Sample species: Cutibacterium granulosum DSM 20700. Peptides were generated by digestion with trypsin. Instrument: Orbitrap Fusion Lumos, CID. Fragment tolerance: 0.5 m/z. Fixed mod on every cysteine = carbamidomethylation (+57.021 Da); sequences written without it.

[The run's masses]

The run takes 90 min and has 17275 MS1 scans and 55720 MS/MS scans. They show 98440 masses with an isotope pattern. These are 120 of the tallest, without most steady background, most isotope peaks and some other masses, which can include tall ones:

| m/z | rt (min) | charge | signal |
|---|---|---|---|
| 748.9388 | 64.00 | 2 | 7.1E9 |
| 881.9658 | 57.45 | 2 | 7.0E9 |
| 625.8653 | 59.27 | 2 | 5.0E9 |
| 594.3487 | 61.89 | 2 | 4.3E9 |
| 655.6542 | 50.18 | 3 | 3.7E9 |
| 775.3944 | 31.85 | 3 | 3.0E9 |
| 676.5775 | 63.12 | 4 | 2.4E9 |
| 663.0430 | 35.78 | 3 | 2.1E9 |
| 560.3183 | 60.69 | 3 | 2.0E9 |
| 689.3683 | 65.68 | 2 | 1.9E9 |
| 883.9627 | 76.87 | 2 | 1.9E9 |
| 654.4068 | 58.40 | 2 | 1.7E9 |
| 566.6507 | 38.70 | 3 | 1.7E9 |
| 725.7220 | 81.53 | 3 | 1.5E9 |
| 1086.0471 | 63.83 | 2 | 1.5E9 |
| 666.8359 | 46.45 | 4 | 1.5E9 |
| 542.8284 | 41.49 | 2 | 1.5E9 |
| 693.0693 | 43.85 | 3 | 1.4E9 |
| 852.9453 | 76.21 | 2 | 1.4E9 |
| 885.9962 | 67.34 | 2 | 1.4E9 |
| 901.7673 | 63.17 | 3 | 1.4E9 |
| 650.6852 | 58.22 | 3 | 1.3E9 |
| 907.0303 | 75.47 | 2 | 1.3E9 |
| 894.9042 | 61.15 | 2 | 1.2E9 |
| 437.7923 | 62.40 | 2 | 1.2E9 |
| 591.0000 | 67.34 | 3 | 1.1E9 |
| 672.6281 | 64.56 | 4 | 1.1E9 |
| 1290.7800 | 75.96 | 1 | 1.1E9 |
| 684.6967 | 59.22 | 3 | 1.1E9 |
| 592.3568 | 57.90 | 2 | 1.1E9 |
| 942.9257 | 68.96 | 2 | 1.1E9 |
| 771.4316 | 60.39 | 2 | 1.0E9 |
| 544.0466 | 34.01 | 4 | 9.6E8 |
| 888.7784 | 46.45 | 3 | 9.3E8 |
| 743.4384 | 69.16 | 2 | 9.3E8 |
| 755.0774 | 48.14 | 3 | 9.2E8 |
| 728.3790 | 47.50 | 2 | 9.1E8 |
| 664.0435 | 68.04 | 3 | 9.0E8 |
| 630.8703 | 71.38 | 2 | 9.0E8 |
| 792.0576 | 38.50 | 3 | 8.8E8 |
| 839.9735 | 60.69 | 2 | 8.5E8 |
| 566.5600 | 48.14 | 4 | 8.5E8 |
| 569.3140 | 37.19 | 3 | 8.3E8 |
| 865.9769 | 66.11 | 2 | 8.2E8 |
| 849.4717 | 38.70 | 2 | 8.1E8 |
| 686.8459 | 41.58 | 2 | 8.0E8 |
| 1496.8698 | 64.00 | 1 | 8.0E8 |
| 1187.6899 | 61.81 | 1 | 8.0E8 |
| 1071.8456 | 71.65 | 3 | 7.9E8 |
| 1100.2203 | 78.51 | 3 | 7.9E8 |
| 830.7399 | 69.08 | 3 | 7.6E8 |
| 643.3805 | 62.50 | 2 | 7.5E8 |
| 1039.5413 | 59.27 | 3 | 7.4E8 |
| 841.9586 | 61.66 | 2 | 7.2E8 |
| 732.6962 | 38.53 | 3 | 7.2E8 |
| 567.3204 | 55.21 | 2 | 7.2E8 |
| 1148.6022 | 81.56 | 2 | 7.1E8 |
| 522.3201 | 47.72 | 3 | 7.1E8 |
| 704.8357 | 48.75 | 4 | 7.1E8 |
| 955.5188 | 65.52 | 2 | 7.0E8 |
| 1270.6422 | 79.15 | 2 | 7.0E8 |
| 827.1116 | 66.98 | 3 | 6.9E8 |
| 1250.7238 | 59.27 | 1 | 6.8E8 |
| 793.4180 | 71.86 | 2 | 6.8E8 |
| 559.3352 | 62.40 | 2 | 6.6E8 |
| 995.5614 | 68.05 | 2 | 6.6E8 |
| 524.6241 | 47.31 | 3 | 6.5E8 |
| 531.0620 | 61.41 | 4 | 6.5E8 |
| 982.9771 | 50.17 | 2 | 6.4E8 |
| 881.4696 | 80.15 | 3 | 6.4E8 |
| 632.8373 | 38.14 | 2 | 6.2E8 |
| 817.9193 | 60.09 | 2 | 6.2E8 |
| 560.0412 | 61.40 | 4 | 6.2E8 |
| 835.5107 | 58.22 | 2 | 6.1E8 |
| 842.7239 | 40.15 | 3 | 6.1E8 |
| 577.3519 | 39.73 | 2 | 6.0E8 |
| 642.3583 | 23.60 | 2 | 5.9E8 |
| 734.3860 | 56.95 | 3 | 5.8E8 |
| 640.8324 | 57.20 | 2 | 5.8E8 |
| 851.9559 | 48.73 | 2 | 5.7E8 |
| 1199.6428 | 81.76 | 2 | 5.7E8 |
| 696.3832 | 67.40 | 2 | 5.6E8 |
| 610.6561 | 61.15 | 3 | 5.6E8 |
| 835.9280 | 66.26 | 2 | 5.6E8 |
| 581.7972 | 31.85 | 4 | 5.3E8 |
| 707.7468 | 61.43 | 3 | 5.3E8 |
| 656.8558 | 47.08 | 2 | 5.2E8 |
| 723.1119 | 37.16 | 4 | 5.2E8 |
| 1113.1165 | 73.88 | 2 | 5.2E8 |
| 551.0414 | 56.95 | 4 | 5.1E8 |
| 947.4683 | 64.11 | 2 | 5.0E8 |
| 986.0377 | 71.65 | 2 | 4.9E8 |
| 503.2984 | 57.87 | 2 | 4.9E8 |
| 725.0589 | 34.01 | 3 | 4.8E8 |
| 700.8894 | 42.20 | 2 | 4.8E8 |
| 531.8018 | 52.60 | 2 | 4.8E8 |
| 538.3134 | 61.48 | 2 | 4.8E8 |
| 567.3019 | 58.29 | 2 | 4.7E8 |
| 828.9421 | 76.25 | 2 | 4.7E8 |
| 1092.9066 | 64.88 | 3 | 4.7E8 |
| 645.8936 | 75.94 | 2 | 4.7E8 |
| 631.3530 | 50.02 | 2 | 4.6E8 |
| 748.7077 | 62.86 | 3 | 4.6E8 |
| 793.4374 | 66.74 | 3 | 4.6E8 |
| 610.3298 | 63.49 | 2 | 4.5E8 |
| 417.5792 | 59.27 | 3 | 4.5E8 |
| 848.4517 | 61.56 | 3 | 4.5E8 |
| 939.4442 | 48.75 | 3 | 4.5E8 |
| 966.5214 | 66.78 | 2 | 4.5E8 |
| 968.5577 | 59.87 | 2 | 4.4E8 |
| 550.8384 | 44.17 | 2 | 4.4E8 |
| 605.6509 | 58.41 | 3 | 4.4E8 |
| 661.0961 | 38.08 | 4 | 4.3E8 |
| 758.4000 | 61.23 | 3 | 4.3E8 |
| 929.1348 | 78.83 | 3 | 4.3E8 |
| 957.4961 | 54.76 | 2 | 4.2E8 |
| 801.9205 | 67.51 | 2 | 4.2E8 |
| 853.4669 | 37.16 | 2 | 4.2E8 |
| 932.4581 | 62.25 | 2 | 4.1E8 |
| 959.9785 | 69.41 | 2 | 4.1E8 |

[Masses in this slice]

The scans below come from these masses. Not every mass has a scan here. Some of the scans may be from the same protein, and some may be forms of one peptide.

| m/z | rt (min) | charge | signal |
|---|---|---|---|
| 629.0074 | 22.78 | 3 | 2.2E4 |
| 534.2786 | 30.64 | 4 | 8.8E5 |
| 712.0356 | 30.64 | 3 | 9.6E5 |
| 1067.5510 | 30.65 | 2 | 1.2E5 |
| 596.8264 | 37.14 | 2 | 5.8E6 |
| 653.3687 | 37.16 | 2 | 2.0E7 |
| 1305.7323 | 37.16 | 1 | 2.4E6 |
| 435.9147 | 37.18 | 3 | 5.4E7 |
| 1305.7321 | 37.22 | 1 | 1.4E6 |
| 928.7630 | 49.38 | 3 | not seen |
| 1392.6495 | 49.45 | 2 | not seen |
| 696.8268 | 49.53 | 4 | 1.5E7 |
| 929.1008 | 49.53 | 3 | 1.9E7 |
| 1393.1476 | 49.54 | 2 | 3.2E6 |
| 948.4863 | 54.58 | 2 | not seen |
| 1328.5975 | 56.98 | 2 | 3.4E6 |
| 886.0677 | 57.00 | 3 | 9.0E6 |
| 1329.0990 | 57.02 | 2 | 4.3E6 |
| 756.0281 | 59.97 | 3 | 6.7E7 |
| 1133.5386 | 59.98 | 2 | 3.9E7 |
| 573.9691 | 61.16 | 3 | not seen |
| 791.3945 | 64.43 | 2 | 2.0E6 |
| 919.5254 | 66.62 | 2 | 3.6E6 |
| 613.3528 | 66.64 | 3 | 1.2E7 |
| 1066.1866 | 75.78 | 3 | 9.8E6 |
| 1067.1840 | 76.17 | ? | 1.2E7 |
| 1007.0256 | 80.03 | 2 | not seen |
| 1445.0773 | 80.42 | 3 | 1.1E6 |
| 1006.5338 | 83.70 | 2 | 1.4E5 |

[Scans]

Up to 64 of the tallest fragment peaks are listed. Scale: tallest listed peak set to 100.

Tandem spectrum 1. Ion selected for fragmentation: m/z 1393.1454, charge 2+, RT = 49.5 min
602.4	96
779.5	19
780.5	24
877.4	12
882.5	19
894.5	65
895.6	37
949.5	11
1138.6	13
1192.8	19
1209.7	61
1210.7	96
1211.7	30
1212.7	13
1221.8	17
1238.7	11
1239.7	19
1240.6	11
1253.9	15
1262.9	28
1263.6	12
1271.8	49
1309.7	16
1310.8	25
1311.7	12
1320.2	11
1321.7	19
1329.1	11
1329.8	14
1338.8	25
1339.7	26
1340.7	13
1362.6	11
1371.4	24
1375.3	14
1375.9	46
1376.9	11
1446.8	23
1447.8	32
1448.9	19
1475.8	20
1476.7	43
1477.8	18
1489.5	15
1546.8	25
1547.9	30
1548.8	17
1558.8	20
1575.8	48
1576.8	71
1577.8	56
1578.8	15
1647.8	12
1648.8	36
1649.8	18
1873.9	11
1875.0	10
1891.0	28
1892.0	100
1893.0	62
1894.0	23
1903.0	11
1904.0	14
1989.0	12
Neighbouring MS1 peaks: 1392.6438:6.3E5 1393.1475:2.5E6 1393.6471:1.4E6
Annotated peaks: {"882.5": "y7", "1209.7": "y10 +PTE", "1338.8": "y11 +E", "1475.8": "y12 +H", "1546.8": "y13 +A", "1647.8": "y14 +T", "1891.0": "y16 +GW", "779.5": "b7", "894.5": "b8 +D", "1238.7": "b11 +GWT", "1309.7": "b12 +A", "1446.8": "b13 +H", "1575.8": "b14 +E", "1903.0": "b17 +PTE", "1321.7": "y11-NH3", "1873.9": "y16-NH3", "1989.0": "y17-NH3", "877.4": "b8-NH3", "1558.8": "b14-NH3", "1210.7": "a11", "895.6": "b8+i", "1875.0": "y16-NH3+i", "1904.0": "b17+i"}
Candidate sequences:
1. KFLTSSDDGWTAHEPTETYSWTPK picked at isotope +1	very likely

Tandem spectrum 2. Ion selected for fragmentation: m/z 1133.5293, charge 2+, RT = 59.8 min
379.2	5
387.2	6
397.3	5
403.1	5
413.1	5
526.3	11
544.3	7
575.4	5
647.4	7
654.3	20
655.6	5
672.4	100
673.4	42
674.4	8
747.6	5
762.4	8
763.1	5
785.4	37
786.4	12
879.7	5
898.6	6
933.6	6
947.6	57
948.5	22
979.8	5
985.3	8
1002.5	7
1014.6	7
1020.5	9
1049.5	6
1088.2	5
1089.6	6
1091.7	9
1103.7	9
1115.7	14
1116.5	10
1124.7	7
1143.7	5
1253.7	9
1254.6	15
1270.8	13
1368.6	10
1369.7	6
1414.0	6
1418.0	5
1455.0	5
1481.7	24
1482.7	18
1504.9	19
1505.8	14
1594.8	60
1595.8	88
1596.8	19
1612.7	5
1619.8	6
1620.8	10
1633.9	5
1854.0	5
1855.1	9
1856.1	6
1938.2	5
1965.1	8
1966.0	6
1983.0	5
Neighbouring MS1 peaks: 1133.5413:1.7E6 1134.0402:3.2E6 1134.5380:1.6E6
Annotated peaks: {"575.4": "y5", "672.4": "y6 +P", "785.4": "y7 +L", "898.6": "y8 +I", "1270.8": "y11 +QED", "1504.9": "y13 +SF", "1619.8": "y14 +D", "1854.0": "y16 +AY", "413.1": "b3 +FHQ", "647.4": "b5 +AY", "762.4": "b6 +D", "1368.6": "b11", "1481.7": "b12 +I", "1594.8": "b13 +L", "387.2": "y3-H2O", "654.3": "y6-H2O", "1965.1": "y17-NH3", "1253.7": "b10 or y11-NH3", "673.4": "y6+i", "786.4": "y7+i", "1369.7": "b11+i", "1482.7": "b12+i", "1505.8": "y13+i", "1966.0": "y17-NH3+i"}
Candidate sequences:
1. FHQAYDSFQEDILPGLEEK	very likely

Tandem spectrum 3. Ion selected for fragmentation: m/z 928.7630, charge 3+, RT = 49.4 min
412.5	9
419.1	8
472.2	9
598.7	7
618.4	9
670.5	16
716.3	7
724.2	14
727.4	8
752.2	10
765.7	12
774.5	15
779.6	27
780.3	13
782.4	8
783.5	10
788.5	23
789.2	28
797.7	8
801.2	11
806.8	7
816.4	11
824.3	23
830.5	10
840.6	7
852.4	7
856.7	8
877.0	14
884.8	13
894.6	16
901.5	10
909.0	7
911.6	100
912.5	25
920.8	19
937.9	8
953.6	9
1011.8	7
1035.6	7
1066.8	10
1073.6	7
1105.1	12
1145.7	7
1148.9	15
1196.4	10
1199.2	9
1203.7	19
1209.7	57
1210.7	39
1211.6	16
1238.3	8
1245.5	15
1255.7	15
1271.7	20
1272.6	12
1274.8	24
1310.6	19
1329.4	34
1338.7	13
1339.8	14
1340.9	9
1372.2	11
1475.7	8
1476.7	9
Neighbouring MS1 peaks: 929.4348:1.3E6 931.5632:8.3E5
Annotated peaks: {"618.4": "y5", "1011.8": "y8 +ETY", "1209.7": "y10 +PT", "1338.7": "y11 +E", "1475.7": "y12 +H", "779.6": "b7", "894.6": "b8 +D", "724.2": "b13^2", "788.5": "b14^2 +E", "752.2": "b20^3", "1210.7": "y10+i", "1339.8": "y11+i", "1476.7": "y12+i"}
Candidate sequences:
1. KFLTSSDDGWTAHEPTETYSWTPK	very likely

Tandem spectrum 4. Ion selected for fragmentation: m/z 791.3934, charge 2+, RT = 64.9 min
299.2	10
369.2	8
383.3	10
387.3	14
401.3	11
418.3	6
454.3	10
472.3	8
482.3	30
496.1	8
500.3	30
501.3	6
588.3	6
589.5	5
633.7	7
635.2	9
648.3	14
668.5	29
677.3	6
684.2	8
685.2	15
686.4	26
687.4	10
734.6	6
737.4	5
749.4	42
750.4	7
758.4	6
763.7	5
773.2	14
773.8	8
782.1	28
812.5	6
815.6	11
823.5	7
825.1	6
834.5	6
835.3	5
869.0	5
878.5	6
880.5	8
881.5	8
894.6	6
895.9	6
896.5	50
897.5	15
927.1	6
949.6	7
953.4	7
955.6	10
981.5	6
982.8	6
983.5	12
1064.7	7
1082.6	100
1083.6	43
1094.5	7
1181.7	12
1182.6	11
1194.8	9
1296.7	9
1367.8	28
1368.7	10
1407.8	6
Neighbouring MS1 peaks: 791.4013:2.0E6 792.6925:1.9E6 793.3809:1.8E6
Annotated peaks: {"418.3": "y4", "648.3": "y6 +TE", "749.4": "y7 +T", "896.5": "y8 +F", "1082.6": "y9 +W", "1181.7": "y10 +V", "1296.7": "y11 +D", "1367.8": "y12 +A", "401.3": "b4", "500.3": "b5 +V", "686.4": "b6 +W", "878.5": "y8-H2O", "383.3": "b4-H2O", "482.3": "b5-H2O", "668.5": "b6-H2O", "472.3": "a5", "1407.8": "a13", "501.3": "b5+i", "687.4": "b6+i", "750.4": "y7+i", "897.5": "y8+i", "1083.6": "y9+i", "1182.6": "y10+i", "1368.7": "y12+i"}
Candidate sequences:
1. TIADVWFTTEEAAK	near certain

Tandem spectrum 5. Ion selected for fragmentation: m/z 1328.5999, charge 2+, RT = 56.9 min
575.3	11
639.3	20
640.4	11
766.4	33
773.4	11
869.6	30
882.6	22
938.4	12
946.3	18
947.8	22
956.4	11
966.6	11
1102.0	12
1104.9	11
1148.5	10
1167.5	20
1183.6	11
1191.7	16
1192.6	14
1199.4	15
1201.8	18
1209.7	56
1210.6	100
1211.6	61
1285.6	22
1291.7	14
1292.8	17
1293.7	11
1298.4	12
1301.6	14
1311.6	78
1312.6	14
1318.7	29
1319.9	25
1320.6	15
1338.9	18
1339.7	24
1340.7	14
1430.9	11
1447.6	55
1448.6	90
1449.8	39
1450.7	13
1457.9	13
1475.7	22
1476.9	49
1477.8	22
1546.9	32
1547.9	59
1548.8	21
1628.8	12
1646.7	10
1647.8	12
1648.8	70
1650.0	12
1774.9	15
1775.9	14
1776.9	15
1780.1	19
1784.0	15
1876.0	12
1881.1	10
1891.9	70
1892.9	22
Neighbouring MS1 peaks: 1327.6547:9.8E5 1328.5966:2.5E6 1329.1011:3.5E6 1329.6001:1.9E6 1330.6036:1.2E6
Relative to scan 3, this peptide measures about 128.08 Da lighter. Recurring here: that scan's y10 and y12. Moved by the same mass: that scan's b8 to 766.4 (b7 here).
Annotated peaks: {"882.6": "y7", "1209.7": "y10 +PTE", "1475.7": "y12 +HE", "1546.9": "y13 +A", "1647.8": "y14 +T", "946.3": "y16^2 +GW", "766.4": "b7", "1318.7": "b12", "1447.6": "b13 +E", "1774.9": "b16 +PTE", "1876.0": "b17 +T", "1191.7": "y10-H2O", "1775.9": "b16+i"}
Candidate sequences:
1. FLTSSDDGWTAHEPTETYSWTPK	very likely

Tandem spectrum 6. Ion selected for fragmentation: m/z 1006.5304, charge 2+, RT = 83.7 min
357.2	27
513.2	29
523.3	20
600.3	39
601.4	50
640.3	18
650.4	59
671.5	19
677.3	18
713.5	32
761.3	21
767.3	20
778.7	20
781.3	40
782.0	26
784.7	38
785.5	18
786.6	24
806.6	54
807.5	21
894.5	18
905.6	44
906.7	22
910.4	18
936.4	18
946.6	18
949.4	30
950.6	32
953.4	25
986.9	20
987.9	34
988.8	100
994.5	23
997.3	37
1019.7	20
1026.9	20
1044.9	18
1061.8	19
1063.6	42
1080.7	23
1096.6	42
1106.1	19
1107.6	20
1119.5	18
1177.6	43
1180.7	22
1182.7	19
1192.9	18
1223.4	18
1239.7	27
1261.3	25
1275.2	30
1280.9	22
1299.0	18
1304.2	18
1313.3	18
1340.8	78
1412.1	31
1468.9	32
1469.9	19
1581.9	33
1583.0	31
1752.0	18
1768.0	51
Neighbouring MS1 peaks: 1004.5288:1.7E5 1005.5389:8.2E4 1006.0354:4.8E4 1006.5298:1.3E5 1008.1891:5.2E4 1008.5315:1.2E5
Annotated peaks: {"650.4": "y6", "806.6": "y8 +GV", "905.6": "y9 +V", "1063.6": "y11 +SA", "1752.0": "y17", "949.4": "b8", "1107.6": "b10 +SA", "997.3": "precursor-H2O^2", "807.5": "y8+i", "906.7": "y9+i"}
Candidate sequences:
1. FLCWGSVVSAVGVGIYAAR	long shot

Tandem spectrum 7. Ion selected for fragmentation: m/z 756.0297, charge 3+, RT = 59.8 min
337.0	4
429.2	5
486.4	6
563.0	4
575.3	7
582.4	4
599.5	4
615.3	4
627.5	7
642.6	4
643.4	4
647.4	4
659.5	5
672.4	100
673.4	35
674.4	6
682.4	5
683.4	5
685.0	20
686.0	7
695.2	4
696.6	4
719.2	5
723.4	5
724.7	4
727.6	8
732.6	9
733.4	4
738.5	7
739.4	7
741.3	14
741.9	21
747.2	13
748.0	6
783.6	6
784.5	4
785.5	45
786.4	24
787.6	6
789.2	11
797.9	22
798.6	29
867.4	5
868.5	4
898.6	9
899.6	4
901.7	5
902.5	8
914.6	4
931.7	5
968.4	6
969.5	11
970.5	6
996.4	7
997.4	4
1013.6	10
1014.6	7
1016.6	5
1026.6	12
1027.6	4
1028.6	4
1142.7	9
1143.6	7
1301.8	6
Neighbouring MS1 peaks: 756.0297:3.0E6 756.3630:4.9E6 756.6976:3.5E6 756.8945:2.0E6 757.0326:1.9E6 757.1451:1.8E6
The same neutral mass as scan 2, in a different charge state and at about the same time. Recurring here: that scan's b5, y5, y6, y7 and y8.
Annotated peaks: {"575.3": "y5", "672.4": "y6 +P", "785.5": "y7 +L", "898.6": "y8 +I", "1013.6": "y9 +D", "1142.7": "y10 +E", "647.4": "b5", "996.4": "b8 +DSF", "685.0": "b11^2 +QED", "741.3": "b12^2 +I", "797.9": "b13^2 +L", "931.7": "b16^2 +PGL", "732.6": "b12-H2O^2", "789.2": "b13-H2O^2", "673.4": "y6+i", "786.4": "y7+i", "899.6": "y8+i", "997.4": "b8+i", "1014.6": "y9+i", "1143.6": "y10+i"}
Candidate sequences:
1. FHQAYDSFQEDILPGLEEK	near certain

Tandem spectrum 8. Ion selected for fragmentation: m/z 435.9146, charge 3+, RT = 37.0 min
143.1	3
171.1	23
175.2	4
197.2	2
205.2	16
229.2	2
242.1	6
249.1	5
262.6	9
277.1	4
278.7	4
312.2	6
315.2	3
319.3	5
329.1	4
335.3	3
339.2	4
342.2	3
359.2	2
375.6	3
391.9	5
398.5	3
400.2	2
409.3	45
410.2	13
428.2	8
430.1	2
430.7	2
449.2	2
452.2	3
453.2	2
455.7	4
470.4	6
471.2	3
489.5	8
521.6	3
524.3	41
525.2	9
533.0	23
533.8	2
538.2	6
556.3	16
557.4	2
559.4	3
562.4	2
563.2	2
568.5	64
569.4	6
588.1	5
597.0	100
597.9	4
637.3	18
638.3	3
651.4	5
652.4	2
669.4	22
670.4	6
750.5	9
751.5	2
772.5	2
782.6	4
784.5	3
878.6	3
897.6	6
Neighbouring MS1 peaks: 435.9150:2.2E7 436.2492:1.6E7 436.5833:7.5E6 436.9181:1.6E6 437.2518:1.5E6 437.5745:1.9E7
Annotated peaks: {"175.2": "y1 +R", "312.2": "y2 +H", "409.3": "y3 +P", "205.2": "y3^2", "524.3": "y4 +D", "262.6": "y4^2", "637.3": "y5 +L", "750.5": "y6 +L", "878.6": "y7 +Q", "489.5": "y8^2 +V", "533.0": "y9^2 +S", "568.5": "y10^2 +A", "597.0": "y11^2 +G", "171.1": "b2 +LG", "242.1": "b3 +A", "329.1": "b4 +S", "428.2": "b5 +V", "556.3": "b6 +Q", "278.7": "b6^2", "669.4": "b7 +L", "335.3": "b7^2", "782.6": "b8 +L", "897.6": "b9 +D", "449.2": "b9^2", "651.4": "b7-H2O", "143.1": "a2", "410.2": "y3+i", "525.2": "y4+i", "638.3": "y5+i", "670.4": "b7+i", "751.5": "y6+i"}
Candidate sequences:
1. LGASVQLLDPHR	near certain

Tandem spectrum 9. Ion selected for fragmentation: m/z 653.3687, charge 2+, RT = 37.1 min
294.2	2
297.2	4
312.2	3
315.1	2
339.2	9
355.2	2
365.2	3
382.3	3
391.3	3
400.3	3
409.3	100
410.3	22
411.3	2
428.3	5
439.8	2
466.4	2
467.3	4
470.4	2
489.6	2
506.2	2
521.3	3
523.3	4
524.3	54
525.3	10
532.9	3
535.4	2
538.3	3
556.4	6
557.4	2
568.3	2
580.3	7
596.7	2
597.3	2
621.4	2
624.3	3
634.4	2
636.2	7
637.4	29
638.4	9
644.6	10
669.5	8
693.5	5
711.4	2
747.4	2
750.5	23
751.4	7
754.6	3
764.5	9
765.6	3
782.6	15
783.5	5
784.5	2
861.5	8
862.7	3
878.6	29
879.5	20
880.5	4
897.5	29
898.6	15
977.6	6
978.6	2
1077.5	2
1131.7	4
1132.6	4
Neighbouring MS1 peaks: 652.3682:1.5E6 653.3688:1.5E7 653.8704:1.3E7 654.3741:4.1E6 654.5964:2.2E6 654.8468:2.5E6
The same neutral mass as scan 8, in a different charge state and at about the same time. The peaks in common include that scan's y2, y3, y4, y5, y6, y7, y9^2 and y10^2.
Annotated peaks: {"312.2": "y2 +HR", "409.3": "y3 +P", "524.3": "y4 +D", "637.4": "y5 +L", "750.5": "y6 +L", "878.6": "y7 +Q", "439.8": "y7^2", "532.9": "y9^2 +SV", "568.3": "y10^2 +A", "428.3": "b5", "556.4": "b6 +Q", "669.5": "b7 +L", "782.6": "b8 +L", "897.5": "b9 +D", "1131.7": "b11 +PH", "294.2": "y2-H2O", "391.3": "y3-H2O", "506.2": "y4-H2O", "861.5": "y7-NH3", "538.3": "b6-H2O", "764.5": "b8-H2O", "400.3": "a5", "644.6": "precursor-H2O^2", "525.3": "y4+i", "557.4": "b6+i", "638.4": "y5+i", "751.4": "y6+i", "783.5": "b8+i", "862.7": "y7-NH3+i", "898.6": "b9+i", "1132.6": "b11+i"}
Candidate sequences:
1. LGASVQLLDPHR	near certain

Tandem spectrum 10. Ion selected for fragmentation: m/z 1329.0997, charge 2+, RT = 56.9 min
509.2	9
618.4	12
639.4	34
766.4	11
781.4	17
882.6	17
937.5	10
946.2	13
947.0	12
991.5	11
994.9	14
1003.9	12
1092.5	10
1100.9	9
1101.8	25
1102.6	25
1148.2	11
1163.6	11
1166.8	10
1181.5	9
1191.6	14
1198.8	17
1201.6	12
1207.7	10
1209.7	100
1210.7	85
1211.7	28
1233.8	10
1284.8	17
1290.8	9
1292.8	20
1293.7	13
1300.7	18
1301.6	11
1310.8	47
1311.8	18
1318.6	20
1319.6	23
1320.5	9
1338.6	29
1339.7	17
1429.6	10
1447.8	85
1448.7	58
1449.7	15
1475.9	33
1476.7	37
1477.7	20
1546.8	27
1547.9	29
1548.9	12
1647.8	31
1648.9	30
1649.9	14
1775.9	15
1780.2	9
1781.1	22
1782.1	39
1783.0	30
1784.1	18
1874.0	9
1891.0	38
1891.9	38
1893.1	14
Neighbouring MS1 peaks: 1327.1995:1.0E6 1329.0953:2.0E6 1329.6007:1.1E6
Annotated peaks: {"618.4": "y5", "781.4": "y6 +Y", "882.6": "y7 +T", "1209.7": "y10 +PTE", "1338.6": "y11 +E", "1475.9": "y12 +H", "1546.8": "y13 +A", "1647.8": "y14 +T", "1891.0": "y16 +GW", "946.2": "y16^2", "1148.2": "y20^2", "1198.8": "y21^2 +T", "766.4": "b7", "1181.5": "b11", "1318.6": "b12 +H", "1447.8": "b13 +E", "1191.6": "y10-H2O", "991.5": "b9-H2O", "1092.5": "b10-H2O", "1163.6": "b11-H2O", "1300.7": "b12-H2O", "1429.6": "b13-H2O", "1319.6": "precursor-H2O^2", "1210.7": "y10+i", "1301.6": "b12-H2O+i", "1339.7": "y11+i", "1448.7": "b13+i", "1476.7": "y12+i", "1547.9": "y13+i", "1648.9": "y14+i", "1891.9": "y16+i"}
Candidate sequences:
1. FLTSSDDGWTAHEPTETYSWTPK picked at isotope +1	near certain

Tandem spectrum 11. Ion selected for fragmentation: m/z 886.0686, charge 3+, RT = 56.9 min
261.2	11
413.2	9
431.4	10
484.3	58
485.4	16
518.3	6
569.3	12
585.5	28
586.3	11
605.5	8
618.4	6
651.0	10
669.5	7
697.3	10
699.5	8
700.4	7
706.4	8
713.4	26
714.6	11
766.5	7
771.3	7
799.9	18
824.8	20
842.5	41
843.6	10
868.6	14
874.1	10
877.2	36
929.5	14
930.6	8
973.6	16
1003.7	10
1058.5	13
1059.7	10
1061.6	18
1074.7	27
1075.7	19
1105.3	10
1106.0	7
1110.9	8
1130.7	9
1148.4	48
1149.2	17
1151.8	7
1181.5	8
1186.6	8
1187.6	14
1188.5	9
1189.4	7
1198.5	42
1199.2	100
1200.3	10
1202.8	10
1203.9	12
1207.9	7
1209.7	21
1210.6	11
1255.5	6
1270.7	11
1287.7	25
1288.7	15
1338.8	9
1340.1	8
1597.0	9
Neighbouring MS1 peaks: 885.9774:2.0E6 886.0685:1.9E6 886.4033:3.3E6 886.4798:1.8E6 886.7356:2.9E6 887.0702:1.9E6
Compared with scan 3, this peptide measures about 128.08 Da lighter. Shared peaks include that scan's y5, y10 and y11. Moved by the same mass: scan 3's b8 to 766.5 (b7 here).
Annotated peaks: {"618.4": "y5", "1209.7": "y10", "605.5": "y10^2", "1338.8": "y11 +E", "824.8": "y14^2 +TAH", "1003.7": "y17^2 +DGW", "1148.4": "y20^2 +SSD", "1198.5": "y21^2 +T", "261.2": "b2 +FL", "766.5": "b7", "1181.5": "b11", "431.4": "b4-H2O", "518.3": "b5-H2O", "929.5": "b17-H2O^2", "651.0": "b12-H2O^2 or b6", "1210.6": "y10+i"}
Candidate sequences:
1. FLTSSDDGWTAHEPTETYSWTPK	near certain

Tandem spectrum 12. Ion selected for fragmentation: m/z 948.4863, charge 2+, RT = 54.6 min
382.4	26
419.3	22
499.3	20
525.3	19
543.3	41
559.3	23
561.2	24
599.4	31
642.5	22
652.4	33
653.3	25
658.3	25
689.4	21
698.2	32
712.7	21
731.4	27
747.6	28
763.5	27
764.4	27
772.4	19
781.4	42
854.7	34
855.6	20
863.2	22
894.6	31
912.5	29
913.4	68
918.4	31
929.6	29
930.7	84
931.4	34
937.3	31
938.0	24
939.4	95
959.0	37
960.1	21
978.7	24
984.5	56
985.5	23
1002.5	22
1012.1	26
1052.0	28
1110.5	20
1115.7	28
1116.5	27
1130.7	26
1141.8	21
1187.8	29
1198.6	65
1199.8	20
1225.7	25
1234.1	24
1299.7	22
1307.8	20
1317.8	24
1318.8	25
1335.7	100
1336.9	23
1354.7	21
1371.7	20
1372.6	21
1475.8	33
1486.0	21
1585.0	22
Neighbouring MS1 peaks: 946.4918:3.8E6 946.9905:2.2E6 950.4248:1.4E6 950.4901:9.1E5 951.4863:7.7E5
Annotated peaks: {"559.3": "y5", "913.4": "y9", "1335.7": "y13", "561.2": "b6", "1317.8": "y13-H2O", "543.3": "b6-H2O", "658.3": "y6 or b7", "939.4": "precursor-H2O^2", "1336.9": "y13+i"}
Candidate sequences:
1. SVADTSPEPVAALVAEDPK	very likely

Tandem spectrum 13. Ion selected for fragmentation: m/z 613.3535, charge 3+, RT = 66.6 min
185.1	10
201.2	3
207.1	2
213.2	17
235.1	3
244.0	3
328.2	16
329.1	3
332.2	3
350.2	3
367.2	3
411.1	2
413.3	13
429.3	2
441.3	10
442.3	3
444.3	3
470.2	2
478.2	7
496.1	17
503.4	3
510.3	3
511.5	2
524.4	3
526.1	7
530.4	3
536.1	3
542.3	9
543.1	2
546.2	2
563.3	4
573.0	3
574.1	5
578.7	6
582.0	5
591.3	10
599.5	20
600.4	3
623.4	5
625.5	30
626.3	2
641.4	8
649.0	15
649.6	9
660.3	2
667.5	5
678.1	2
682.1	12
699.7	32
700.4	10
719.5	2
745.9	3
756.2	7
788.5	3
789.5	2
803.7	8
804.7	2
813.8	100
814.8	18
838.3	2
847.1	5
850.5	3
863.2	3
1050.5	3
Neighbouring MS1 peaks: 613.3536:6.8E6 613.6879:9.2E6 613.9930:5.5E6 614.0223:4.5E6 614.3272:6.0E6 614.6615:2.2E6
Annotated peaks: {"503.4": "y5", "1050.5": "y10", "599.5": "y11^2 +F", "649.0": "y12^2 +V", "699.7": "y13^2 +T", "813.8": "y15^2 +DI", "213.2": "b2 +LV", "328.2": "b3 +D", "441.3": "b4 +I", "542.3": "b5 +T", "641.4": "b6 +V", "788.5": "b7 +F", "623.4": "b6-H2O", "185.1": "a2", "413.3": "a4", "442.3": "b4+i", "543.1": "b5+i"}
Candidate sequences:
1. LVDITVFPSHLIAVADK	near certain

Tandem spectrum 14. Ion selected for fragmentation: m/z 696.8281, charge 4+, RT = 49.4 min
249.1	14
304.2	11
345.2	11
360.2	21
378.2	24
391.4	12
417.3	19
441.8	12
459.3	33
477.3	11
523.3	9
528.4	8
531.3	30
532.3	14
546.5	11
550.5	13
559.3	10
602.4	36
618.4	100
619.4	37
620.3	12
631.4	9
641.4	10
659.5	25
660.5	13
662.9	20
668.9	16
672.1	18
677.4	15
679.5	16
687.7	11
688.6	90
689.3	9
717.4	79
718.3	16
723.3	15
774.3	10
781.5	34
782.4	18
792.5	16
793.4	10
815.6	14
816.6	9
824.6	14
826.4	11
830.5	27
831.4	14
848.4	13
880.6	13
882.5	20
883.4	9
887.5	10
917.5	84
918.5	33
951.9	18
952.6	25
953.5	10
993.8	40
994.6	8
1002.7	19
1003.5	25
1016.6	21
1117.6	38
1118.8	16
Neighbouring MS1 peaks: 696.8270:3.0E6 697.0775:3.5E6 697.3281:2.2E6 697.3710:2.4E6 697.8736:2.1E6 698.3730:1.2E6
Relative to scan 11, the neutral mass is about 128.10 Da heavier. Shared peaks include that scan's y5, y14^2 and y17^2.
Annotated peaks: {"345.2": "y3 +TPK", "531.3": "y4 +W", "618.4": "y5 +S", "781.5": "y6 +Y", "391.4": "y6^2", "882.5": "y7 +T", "441.8": "y7^2", "774.3": "y13^2", "824.6": "y14^2 +T", "917.5": "y15^2 +W", "1003.5": "y17^2 +DG", "887.5": "b16^2", "1002.7": "b18^2 +ET", "619.4": "y5+i", "782.4": "y6+i", "883.4": "y7+i"}
Candidate sequences:
1. KFLTSSDDGWTAHEPTETYSWTPK	very likely

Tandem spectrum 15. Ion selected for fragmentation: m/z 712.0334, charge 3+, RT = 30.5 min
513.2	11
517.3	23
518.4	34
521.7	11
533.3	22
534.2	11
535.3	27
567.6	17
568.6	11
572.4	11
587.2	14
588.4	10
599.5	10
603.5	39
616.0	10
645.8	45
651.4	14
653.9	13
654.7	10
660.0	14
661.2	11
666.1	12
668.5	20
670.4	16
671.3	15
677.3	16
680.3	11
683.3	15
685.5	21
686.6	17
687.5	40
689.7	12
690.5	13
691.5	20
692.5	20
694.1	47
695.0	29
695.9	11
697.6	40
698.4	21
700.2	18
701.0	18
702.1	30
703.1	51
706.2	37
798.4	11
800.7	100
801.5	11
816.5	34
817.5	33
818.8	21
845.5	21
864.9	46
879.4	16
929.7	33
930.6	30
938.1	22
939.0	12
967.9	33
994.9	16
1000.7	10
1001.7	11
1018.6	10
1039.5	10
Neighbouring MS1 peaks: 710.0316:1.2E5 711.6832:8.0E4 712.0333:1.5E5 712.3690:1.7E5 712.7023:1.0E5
Annotated peaks: {"687.5": "y6", "816.5": "y7 +E", "929.7": "y8 +I", "1000.7": "y9 +A", "666.1": "y12^2 +TDN", "938.1": "y17^2", "603.5": "b12^2", "660.0": "b13^2 +I", "706.2": "precursor-H2O^3"}
Candidate sequences:
1. SATPRPGHTDNAIEVNDLVK	very likely

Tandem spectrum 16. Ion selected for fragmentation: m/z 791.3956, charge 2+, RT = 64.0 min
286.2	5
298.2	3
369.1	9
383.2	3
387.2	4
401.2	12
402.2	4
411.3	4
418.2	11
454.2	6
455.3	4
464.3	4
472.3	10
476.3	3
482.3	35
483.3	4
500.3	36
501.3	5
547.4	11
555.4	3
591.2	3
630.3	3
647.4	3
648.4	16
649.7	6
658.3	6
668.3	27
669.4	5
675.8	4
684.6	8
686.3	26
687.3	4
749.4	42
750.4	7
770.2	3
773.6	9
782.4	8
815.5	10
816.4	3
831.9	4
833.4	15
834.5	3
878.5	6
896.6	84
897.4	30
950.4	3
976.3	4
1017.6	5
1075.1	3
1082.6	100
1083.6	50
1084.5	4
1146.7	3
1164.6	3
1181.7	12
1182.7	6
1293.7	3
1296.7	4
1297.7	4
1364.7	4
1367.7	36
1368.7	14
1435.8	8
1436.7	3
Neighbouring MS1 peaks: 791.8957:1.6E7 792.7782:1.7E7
Same precursor as scan 4. The peaks in common include scan 4's y4, y6, y7, y8, y9, y10, y11 and y12.
Annotated peaks: {"418.2": "y4", "547.4": "y5 +E", "648.4": "y6 +T", "749.4": "y7 +T", "896.6": "y8 +F", "1082.6": "y9 +W", "1181.7": "y10 +V", "1296.7": "y11 +D", "1367.7": "y12 +A", "684.6": "y12^2", "286.2": "b3 +TIA", "401.2": "b4 +D", "500.3": "b5 +V", "686.3": "b6 +W", "833.4": "b7 +F", "1293.7": "b11", "1364.7": "b12 +A", "1435.8": "b13 +A", "630.3": "y6-H2O", "878.5": "y8-H2O", "383.2": "b4-H2O", "482.3": "b5-H2O", "668.3": "b6-H2O", "815.5": "b7-H2O", "1017.6": "b9-H2O", "1146.7": "b10-H2O", "472.3": "a5", "658.3": "a6", "782.4": "precursor-H2O^2", "402.2": "b4+i", "483.3": "b5-H2O+i", "501.3": "b5+i", "669.4": "b6-H2O+i", "687.3": "b6+i", "750.4": "y7+i", "816.4": "b7-H2O+i", "834.5": "b7+i", "897.4": "y8+i", "1083.6": "y9+i", "1182.7": "y10+i", "1368.7": "y12+i", "1436.7": "b13+i"}
Candidate sequences:
1. TIADVWFTTEEAAK	near certain

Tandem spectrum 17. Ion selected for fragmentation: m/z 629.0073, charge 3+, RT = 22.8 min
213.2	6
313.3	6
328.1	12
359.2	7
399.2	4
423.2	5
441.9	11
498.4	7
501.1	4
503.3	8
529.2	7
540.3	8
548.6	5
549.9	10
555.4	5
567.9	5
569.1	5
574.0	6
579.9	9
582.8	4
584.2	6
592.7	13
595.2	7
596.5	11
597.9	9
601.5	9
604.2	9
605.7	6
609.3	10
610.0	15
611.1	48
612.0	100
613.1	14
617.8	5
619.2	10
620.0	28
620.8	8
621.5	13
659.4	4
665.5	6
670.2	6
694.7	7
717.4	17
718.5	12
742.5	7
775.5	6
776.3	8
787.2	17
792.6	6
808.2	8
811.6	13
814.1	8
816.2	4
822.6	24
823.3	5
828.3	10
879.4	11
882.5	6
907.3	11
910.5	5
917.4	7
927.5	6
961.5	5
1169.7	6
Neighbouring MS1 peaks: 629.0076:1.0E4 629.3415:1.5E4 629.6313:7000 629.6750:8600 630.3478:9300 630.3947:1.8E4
Annotated peaks: {"717.4": "y6", "359.2": "y6^2", "787.2": "y14^2", "822.6": "y15^2 +A", "907.3": "y17^2 +AV", "313.3": "b4", "828.3": "y7-H2O"}
Candidate sequences:
1. AAVAAIRGESLEPEKSEK	likely

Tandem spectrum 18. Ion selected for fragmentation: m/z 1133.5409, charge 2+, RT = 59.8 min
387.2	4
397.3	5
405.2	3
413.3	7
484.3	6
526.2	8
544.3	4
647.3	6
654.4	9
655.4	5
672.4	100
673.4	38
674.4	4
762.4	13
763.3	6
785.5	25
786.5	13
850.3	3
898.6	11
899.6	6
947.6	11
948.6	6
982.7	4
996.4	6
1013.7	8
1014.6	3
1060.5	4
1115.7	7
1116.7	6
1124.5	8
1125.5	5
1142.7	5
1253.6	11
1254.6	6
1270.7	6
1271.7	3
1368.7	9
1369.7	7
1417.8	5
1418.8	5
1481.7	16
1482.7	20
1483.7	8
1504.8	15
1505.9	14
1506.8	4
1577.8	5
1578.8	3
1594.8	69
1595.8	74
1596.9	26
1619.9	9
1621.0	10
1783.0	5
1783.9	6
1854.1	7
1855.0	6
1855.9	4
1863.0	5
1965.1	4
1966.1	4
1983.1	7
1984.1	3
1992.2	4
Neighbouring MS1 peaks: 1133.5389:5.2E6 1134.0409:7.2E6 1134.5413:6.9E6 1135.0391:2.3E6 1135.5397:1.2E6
Same neutral mass as scan 7, in a different charge state and at about the same time. Shared peaks include scan 7's b5, b8, y6, y7, y8, y9 and y10.
Annotated peaks: {"405.2": "y3 +EEK", "672.4": "y6 +PGL", "785.5": "y7 +L", "898.6": "y8 +I", "1013.7": "y9 +D", "1142.7": "y10 +E", "1270.7": "y11 +Q", "1417.8": "y12 +F", "1504.8": "y13 +S", "1619.9": "y14 +D", "1783.0": "y15 +Y", "1854.1": "y16 +A", "413.3": "b3 +FHQ", "484.3": "b4 +A", "647.3": "b5 +Y", "762.4": "b6 +D", "996.4": "b8 +SF", "1124.5": "b9 +Q", "1253.6": "b10 +E", "1368.7": "b11 +D", "1481.7": "b12 +I", "1594.8": "b13 +L", "387.2": "y3-H2O", "654.4": "y6-H2O", "1965.1": "y17-NH3", "1577.8": "b13-NH3", "673.4": "y6+i", "763.3": "b6+i", "786.5": "y7+i", "899.6": "y8+i", "1014.6": "y9+i", "1125.5": "b9+i", "1254.6": "b10+i", "1271.7": "y11+i", "1369.7": "b11+i", "1418.8": "y12+i", "1505.9": "y13+i", "1578.8": "b13-NH3+i", "1595.8": "b13+i", "1621.0": "y14+i", "1783.9": "y15+i", "1855.0": "y16+i", "1966.1": "y17-NH3+i"}
Candidate sequences:
1. FHQAYDSFQEDILPGLEEK	near certain

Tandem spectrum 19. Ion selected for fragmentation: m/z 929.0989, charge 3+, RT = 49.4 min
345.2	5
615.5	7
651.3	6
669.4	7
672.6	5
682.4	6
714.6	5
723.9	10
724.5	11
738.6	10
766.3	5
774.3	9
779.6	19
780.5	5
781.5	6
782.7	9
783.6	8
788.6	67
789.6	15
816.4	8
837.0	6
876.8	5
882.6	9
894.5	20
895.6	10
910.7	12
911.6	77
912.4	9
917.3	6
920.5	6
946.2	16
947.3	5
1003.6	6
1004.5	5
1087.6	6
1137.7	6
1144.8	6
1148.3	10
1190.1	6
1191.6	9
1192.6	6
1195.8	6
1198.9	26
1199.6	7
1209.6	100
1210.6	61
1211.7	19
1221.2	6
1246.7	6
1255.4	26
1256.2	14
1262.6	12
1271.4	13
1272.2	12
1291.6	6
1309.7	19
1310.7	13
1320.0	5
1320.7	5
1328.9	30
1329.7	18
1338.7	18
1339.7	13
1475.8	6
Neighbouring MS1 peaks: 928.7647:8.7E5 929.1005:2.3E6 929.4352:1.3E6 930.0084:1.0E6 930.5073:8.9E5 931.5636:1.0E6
Annotated peaks: {"345.2": "y3 +TPK", "781.5": "y6 +YSW", "882.6": "y7 +T", "1209.6": "y10 +PTE", "1338.7": "y11 +E", "1475.8": "y12 +H", "738.6": "y12^2", "774.3": "y13^2 +A", "946.2": "y16^2 +GWT", "1003.6": "y17^2 +D", "1148.3": "y20^2 +SSD", "1198.9": "y21^2 +T", "1255.4": "y22^2 +L", "1328.9": "y23^2 +F", "894.5": "b8", "1137.7": "b10 +GW", "1309.7": "b12 +TA", "723.9": "b13^2 +H", "788.6": "b14^2 +E", "1271.4": "b22^2", "1191.6": "y10-H2O", "1320.7": "y11-H2O", "1291.6": "b12-H2O", "779.6": "b14-H2O^2 or b7", "895.6": "b8+i", "1210.6": "y10+i", "1310.7": "b12+i", "1339.7": "y11+i"}
Candidate sequences:
1. KFLTSSDDGWTAHEPTETYSWTPK picked at isotope +1	near certain

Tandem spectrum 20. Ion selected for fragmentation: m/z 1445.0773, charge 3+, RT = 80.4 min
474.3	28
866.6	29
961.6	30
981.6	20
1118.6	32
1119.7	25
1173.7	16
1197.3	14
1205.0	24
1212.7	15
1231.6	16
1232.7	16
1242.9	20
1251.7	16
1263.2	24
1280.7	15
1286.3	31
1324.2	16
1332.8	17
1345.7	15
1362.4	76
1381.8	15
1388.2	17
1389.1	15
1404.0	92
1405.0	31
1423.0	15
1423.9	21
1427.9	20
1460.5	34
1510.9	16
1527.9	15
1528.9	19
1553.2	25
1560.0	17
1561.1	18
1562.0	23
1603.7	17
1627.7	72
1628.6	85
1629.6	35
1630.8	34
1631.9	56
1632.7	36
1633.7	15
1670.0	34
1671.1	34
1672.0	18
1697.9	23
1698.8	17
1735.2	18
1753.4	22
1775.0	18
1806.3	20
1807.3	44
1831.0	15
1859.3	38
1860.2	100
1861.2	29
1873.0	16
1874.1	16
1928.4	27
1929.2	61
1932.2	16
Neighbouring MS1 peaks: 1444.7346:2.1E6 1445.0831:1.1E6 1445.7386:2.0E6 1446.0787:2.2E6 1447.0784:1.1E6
Annotated peaks: {"866.6": "y6", "981.6": "y7 +D", "1118.6": "y8 +H", "1231.6": "y9 +I", "1388.2": "y24^2", "1806.3": "y32^2", "1928.4": "y34^2 +PF", "1332.8": "b12", "1560.0": "b14 +NL", "1427.9": "y11-H2O", "1119.7": "y8+i", "1561.1": "b14+i"}
Candidate sequences:
1. IHPMPFPGLNIDNLPFFAVIAAQAQGQTLIHDWVYENR	very likely

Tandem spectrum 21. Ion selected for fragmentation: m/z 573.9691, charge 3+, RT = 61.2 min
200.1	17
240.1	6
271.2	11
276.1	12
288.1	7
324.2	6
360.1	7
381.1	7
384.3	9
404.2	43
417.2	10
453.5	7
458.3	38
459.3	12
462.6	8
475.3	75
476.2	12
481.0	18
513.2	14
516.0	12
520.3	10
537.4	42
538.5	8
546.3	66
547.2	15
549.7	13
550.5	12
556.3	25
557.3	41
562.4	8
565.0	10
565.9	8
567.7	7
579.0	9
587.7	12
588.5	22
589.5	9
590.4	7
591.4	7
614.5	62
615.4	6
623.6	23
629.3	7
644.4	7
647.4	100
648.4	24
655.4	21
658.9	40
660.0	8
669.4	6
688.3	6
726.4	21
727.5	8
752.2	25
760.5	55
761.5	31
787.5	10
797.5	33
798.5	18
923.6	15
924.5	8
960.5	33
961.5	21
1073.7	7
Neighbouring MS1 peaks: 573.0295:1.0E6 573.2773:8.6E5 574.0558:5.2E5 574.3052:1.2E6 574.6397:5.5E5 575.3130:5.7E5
Annotated peaks: {"276.1": "y2 +EK", "404.2": "y3 +Q", "475.3": "y4 +A", "546.3": "y5 +A", "647.4": "y6 +T", "324.2": "y6^2", "760.5": "y7 +L", "923.6": "y8 +Y", "462.6": "y8^2", "200.1": "b2 +AQ", "271.2": "b3 +A", "384.3": "b4 +L", "513.2": "b5 +E", "655.4": "b7 +AA", "726.4": "b8 +A", "797.5": "b9 +A", "960.5": "b10 +Y", "481.0": "b10^2", "1073.7": "b11 +L", "537.4": "b11^2", "623.6": "b13^2 +TA", "658.9": "b14^2 +A", "787.5": "b16^2 +QE", "458.3": "y4-NH3", "629.3": "y6-H2O", "453.5": "y8-H2O^2", "752.2": "y15-H2O^2", "579.0": "b12-H2O^2", "614.5": "b13-H2O^2", "556.3": "a6", "459.3": "y4-NH3+i", "476.2": "y4+i", "547.2": "y5+i", "648.4": "y6+i", "727.5": "b8+i", "761.5": "y7+i", "798.5": "b9+i", "924.5": "y8+i", "961.5": "b10+i"}
Candidate sequences:
1. AQALEAAAAYLTAAQEK	near certain

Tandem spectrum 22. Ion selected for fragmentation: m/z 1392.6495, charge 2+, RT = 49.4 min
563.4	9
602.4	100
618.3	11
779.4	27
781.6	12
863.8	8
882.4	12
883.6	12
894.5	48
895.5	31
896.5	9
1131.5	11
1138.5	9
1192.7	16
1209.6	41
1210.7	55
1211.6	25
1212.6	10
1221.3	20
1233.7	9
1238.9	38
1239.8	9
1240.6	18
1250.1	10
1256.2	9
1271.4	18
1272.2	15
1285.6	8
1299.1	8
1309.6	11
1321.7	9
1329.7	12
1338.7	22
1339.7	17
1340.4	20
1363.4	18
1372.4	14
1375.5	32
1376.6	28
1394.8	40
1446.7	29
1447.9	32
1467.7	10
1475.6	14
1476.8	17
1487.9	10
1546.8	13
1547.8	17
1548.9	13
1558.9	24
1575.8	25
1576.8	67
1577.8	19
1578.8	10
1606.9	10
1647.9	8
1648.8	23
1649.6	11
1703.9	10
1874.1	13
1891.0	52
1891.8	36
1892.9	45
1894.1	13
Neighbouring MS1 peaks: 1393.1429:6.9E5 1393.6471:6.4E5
The same neutral mass as scan 14, at another charge and at about the same time. Recurring here: that scan's y5, y6 and y7.
Annotated peaks: {"618.3": "y5", "781.6": "y6 +Y", "882.4": "y7 +T", "1209.6": "y10 +PTE", "1338.7": "y11 +E", "1546.8": "y13 +AH", "1647.9": "y14 +T", "1891.0": "y16 +GW", "779.4": "b7", "894.5": "b8 +D", "1309.6": "b12", "1446.7": "b13 +H", "1575.8": "b14 +E", "1192.7": "y10-NH3", "1321.7": "y11-NH3", "1210.7": "a11", "1547.8": "a14", "895.5": "b8+i", "1339.7": "y11+i", "1891.8": "y16+i"}
Candidate sequences:
1. KFLTSSDDGWTAHEPTETYSWTPK	very likely

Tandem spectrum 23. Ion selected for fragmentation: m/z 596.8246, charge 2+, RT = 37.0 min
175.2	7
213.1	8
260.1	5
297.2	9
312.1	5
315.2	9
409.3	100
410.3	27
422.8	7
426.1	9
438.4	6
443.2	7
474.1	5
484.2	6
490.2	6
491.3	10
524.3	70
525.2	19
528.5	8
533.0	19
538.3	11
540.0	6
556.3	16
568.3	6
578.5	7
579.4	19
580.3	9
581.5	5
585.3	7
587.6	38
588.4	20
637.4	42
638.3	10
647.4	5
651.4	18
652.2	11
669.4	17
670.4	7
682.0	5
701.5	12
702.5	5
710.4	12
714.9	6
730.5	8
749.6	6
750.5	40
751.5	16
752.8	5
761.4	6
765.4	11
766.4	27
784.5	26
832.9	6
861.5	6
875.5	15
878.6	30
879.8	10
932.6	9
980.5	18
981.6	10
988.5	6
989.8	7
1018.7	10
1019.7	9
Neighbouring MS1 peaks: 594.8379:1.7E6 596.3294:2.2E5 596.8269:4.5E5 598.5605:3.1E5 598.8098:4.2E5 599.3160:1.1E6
Relative to scan 8, this peptide measures about 113.09 Da lighter. The two peak together, so the shorter may have broken off the longer in the ion source. The peaks in common include that scan's y2, y3, y4, y5, y6, y7, y9^2 and y10^2. Moved by the same mass: scan 8's b5 to 315.2 (b4 here), b6 to 443.2 (b5 here), b7 to 556.3 (b6 here), b8 to 669.4 (b7 here), b9 to 784.5 (b8 here).
Annotated peaks: {"175.2": "y1 +R", "312.1": "y2 +H", "409.3": "y3 +P", "524.3": "y4 +D", "637.4": "y5 +L", "750.5": "y6 +L", "878.6": "y7 +Q", "533.0": "y9^2 +SV", "568.3": "y10^2 +A", "315.2": "b4", "443.2": "b5 +Q", "556.3": "b6 +L", "669.4": "b7 +L", "784.5": "b8 +D", "1018.7": "b10 +PH", "861.5": "y7-NH3", "297.2": "b4-H2O", "426.1": "b5-NH3", "538.3": "b6-H2O", "651.4": "b7-H2O", "766.4": "b8-H2O", "587.6": "precursor-H2O^2", "410.3": "y3+i", "525.2": "y4+i", "638.3": "y5+i", "670.4": "b7+i", "751.5": "y6+i"}
Candidate sequences:
1. GASVQLLDPHR	near certain

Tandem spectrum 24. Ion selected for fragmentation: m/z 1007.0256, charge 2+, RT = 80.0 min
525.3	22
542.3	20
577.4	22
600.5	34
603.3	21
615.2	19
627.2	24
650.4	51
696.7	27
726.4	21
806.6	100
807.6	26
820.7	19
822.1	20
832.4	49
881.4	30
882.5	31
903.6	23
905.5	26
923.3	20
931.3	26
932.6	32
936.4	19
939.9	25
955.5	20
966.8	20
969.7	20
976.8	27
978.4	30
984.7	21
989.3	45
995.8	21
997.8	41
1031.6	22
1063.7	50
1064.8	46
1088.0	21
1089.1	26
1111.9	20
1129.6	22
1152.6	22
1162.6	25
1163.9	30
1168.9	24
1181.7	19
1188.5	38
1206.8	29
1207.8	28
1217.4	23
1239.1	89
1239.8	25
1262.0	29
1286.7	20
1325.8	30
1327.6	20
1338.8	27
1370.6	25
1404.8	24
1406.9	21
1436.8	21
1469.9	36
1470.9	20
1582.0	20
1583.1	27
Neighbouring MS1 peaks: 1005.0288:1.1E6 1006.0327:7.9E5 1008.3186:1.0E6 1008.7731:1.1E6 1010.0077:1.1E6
Annotated peaks: {"650.4": "y6", "806.6": "y8 +GV", "905.5": "y9 +V", "976.8": "y10 +A", "1063.7": "y11 +S", "1162.6": "y12 +V", "1262.0": "y13 +V", "1206.8": "b11", "997.8": "precursor-H2O^2", "807.6": "y8+i"}
Candidate sequences:
1. FLCWGSVVSAVGVGIYAAR picked at isotope +1	very likely

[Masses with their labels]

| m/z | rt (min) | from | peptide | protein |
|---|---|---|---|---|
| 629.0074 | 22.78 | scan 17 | AAVAAIRGESLEPEKSEK (uncertain) | Regulatory protein (A0A9X5LV28), if the peptide is right |
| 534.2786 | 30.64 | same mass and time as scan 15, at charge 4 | SATPRPGHTDNAIEVNDLVK | ABC transporter ATP-binding protein (U1F8P0) |
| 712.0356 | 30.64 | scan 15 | SATPRPGHTDNAIEVNDLVK | ABC transporter ATP-binding protein (U1F8P0) |
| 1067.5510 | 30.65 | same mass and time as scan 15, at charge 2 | SATPRPGHTDNAIEVNDLVK | ABC transporter ATP-binding protein (U1F8P0) |
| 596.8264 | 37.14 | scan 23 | GASVQLLDPHR | UDP-N-acetylglucosamine 1-carboxyvinyltransferase (U1GJC8) |
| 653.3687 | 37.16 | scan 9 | LGASVQLLDPHR | UDP-N-acetylglucosamine 1-carboxyvinyltransferase (U1GJC8) |
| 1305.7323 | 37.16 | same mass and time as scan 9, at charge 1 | LGASVQLLDPHR | UDP-N-acetylglucosamine 1-carboxyvinyltransferase (U1GJC8) |
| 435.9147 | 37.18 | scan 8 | LGASVQLLDPHR | UDP-N-acetylglucosamine 1-carboxyvinyltransferase (U1GJC8) |
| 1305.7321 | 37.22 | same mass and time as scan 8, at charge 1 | LGASVQLLDPHR | UDP-N-acetylglucosamine 1-carboxyvinyltransferase (U1GJC8) |
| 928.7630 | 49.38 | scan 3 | KFLTSSDDGWTAHEPTETYSWTPK | Regulatory protein (A0A9X5LV28) |
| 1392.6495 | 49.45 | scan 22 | KFLTSSDDGWTAHEPTETYSWTPK | Regulatory protein (A0A9X5LV28) |
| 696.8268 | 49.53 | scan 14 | KFLTSSDDGWTAHEPTETYSWTPK | Regulatory protein (A0A9X5LV28) |
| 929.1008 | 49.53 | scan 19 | KFLTSSDDGWTAHEPTETYSWTPK picked at isotope +1 | Regulatory protein (A0A9X5LV28) |
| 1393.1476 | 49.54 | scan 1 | KFLTSSDDGWTAHEPTETYSWTPK picked at isotope +1 | Regulatory protein (A0A9X5LV28) |
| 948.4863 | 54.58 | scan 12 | SVADTSPEPVAALVAEDPK | Regulatory protein (A0A9X5LV28) |
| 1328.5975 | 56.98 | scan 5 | FLTSSDDGWTAHEPTETYSWTPK | Regulatory protein (A0A9X5LV28) |
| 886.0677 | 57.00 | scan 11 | FLTSSDDGWTAHEPTETYSWTPK | Regulatory protein (A0A9X5LV28) |
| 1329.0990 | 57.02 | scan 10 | FLTSSDDGWTAHEPTETYSWTPK picked at isotope +1 | Regulatory protein (A0A9X5LV28) |
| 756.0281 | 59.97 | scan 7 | FHQAYDSFQEDILPGLEEK | Regulatory protein (A0A9X5LV28) |
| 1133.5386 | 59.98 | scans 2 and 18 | FHQAYDSFQEDILPGLEEK | Regulatory protein (A0A9X5LV28) |
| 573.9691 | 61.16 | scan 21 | AQALEAAAAYLTAAQEK | Regulatory protein (A0A9X5LV28) |
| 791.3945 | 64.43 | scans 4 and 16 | TIADVWFTTEEAAK | Regulatory protein (A0A9X5LV28) |
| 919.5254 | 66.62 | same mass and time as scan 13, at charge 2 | LVDITVFPSHLIAVADK | UDP-N-acetylglucosamine 1-carboxyvinyltransferase (U1GJC8) |
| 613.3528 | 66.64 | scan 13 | LVDITVFPSHLIAVADK | UDP-N-acetylglucosamine 1-carboxyvinyltransferase (U1GJC8) |
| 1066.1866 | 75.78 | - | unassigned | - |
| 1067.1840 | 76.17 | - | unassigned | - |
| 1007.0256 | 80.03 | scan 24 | FLCWGSVVSAVGVGIYAAR picked at isotope +1 | Regulatory protein (A0A9X5LV28) |
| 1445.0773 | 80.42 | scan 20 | IHPMPFPGLNIDNLPFFAVIAAQAQGQTLIHDWVYENR | UDP-N-acetylglucosamine 1-carboxyvinyltransferase (U1GJC8) |
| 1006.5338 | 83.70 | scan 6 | FLCWGSVVSAVGVGIYAAR (only a guess) | Regulatory protein (A0A9X5LV28), if the peptide is right |

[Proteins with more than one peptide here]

- Scans 1, 2, 3, 4, 5, 7, 10, 11, 12, 14, 16, 18, 19, 21, 22 and 24: 7 peptides of Regulatory protein (L860_01785, A0A9X5LV28). These scans cover residues 28-44, 104-122, 166-208, 297-315 and 358-371 of its 380 residues. Scans 6 and 17 may belong here too.
- Scans 8, 9, 13, 20 and 23: 4 peptides of UDP-N-acetylglucosamine 1-carboxyvinyltransferase (H641_01391, U1GJC8). These scans cover residues 369-423 and 433-444 of its 512 residues.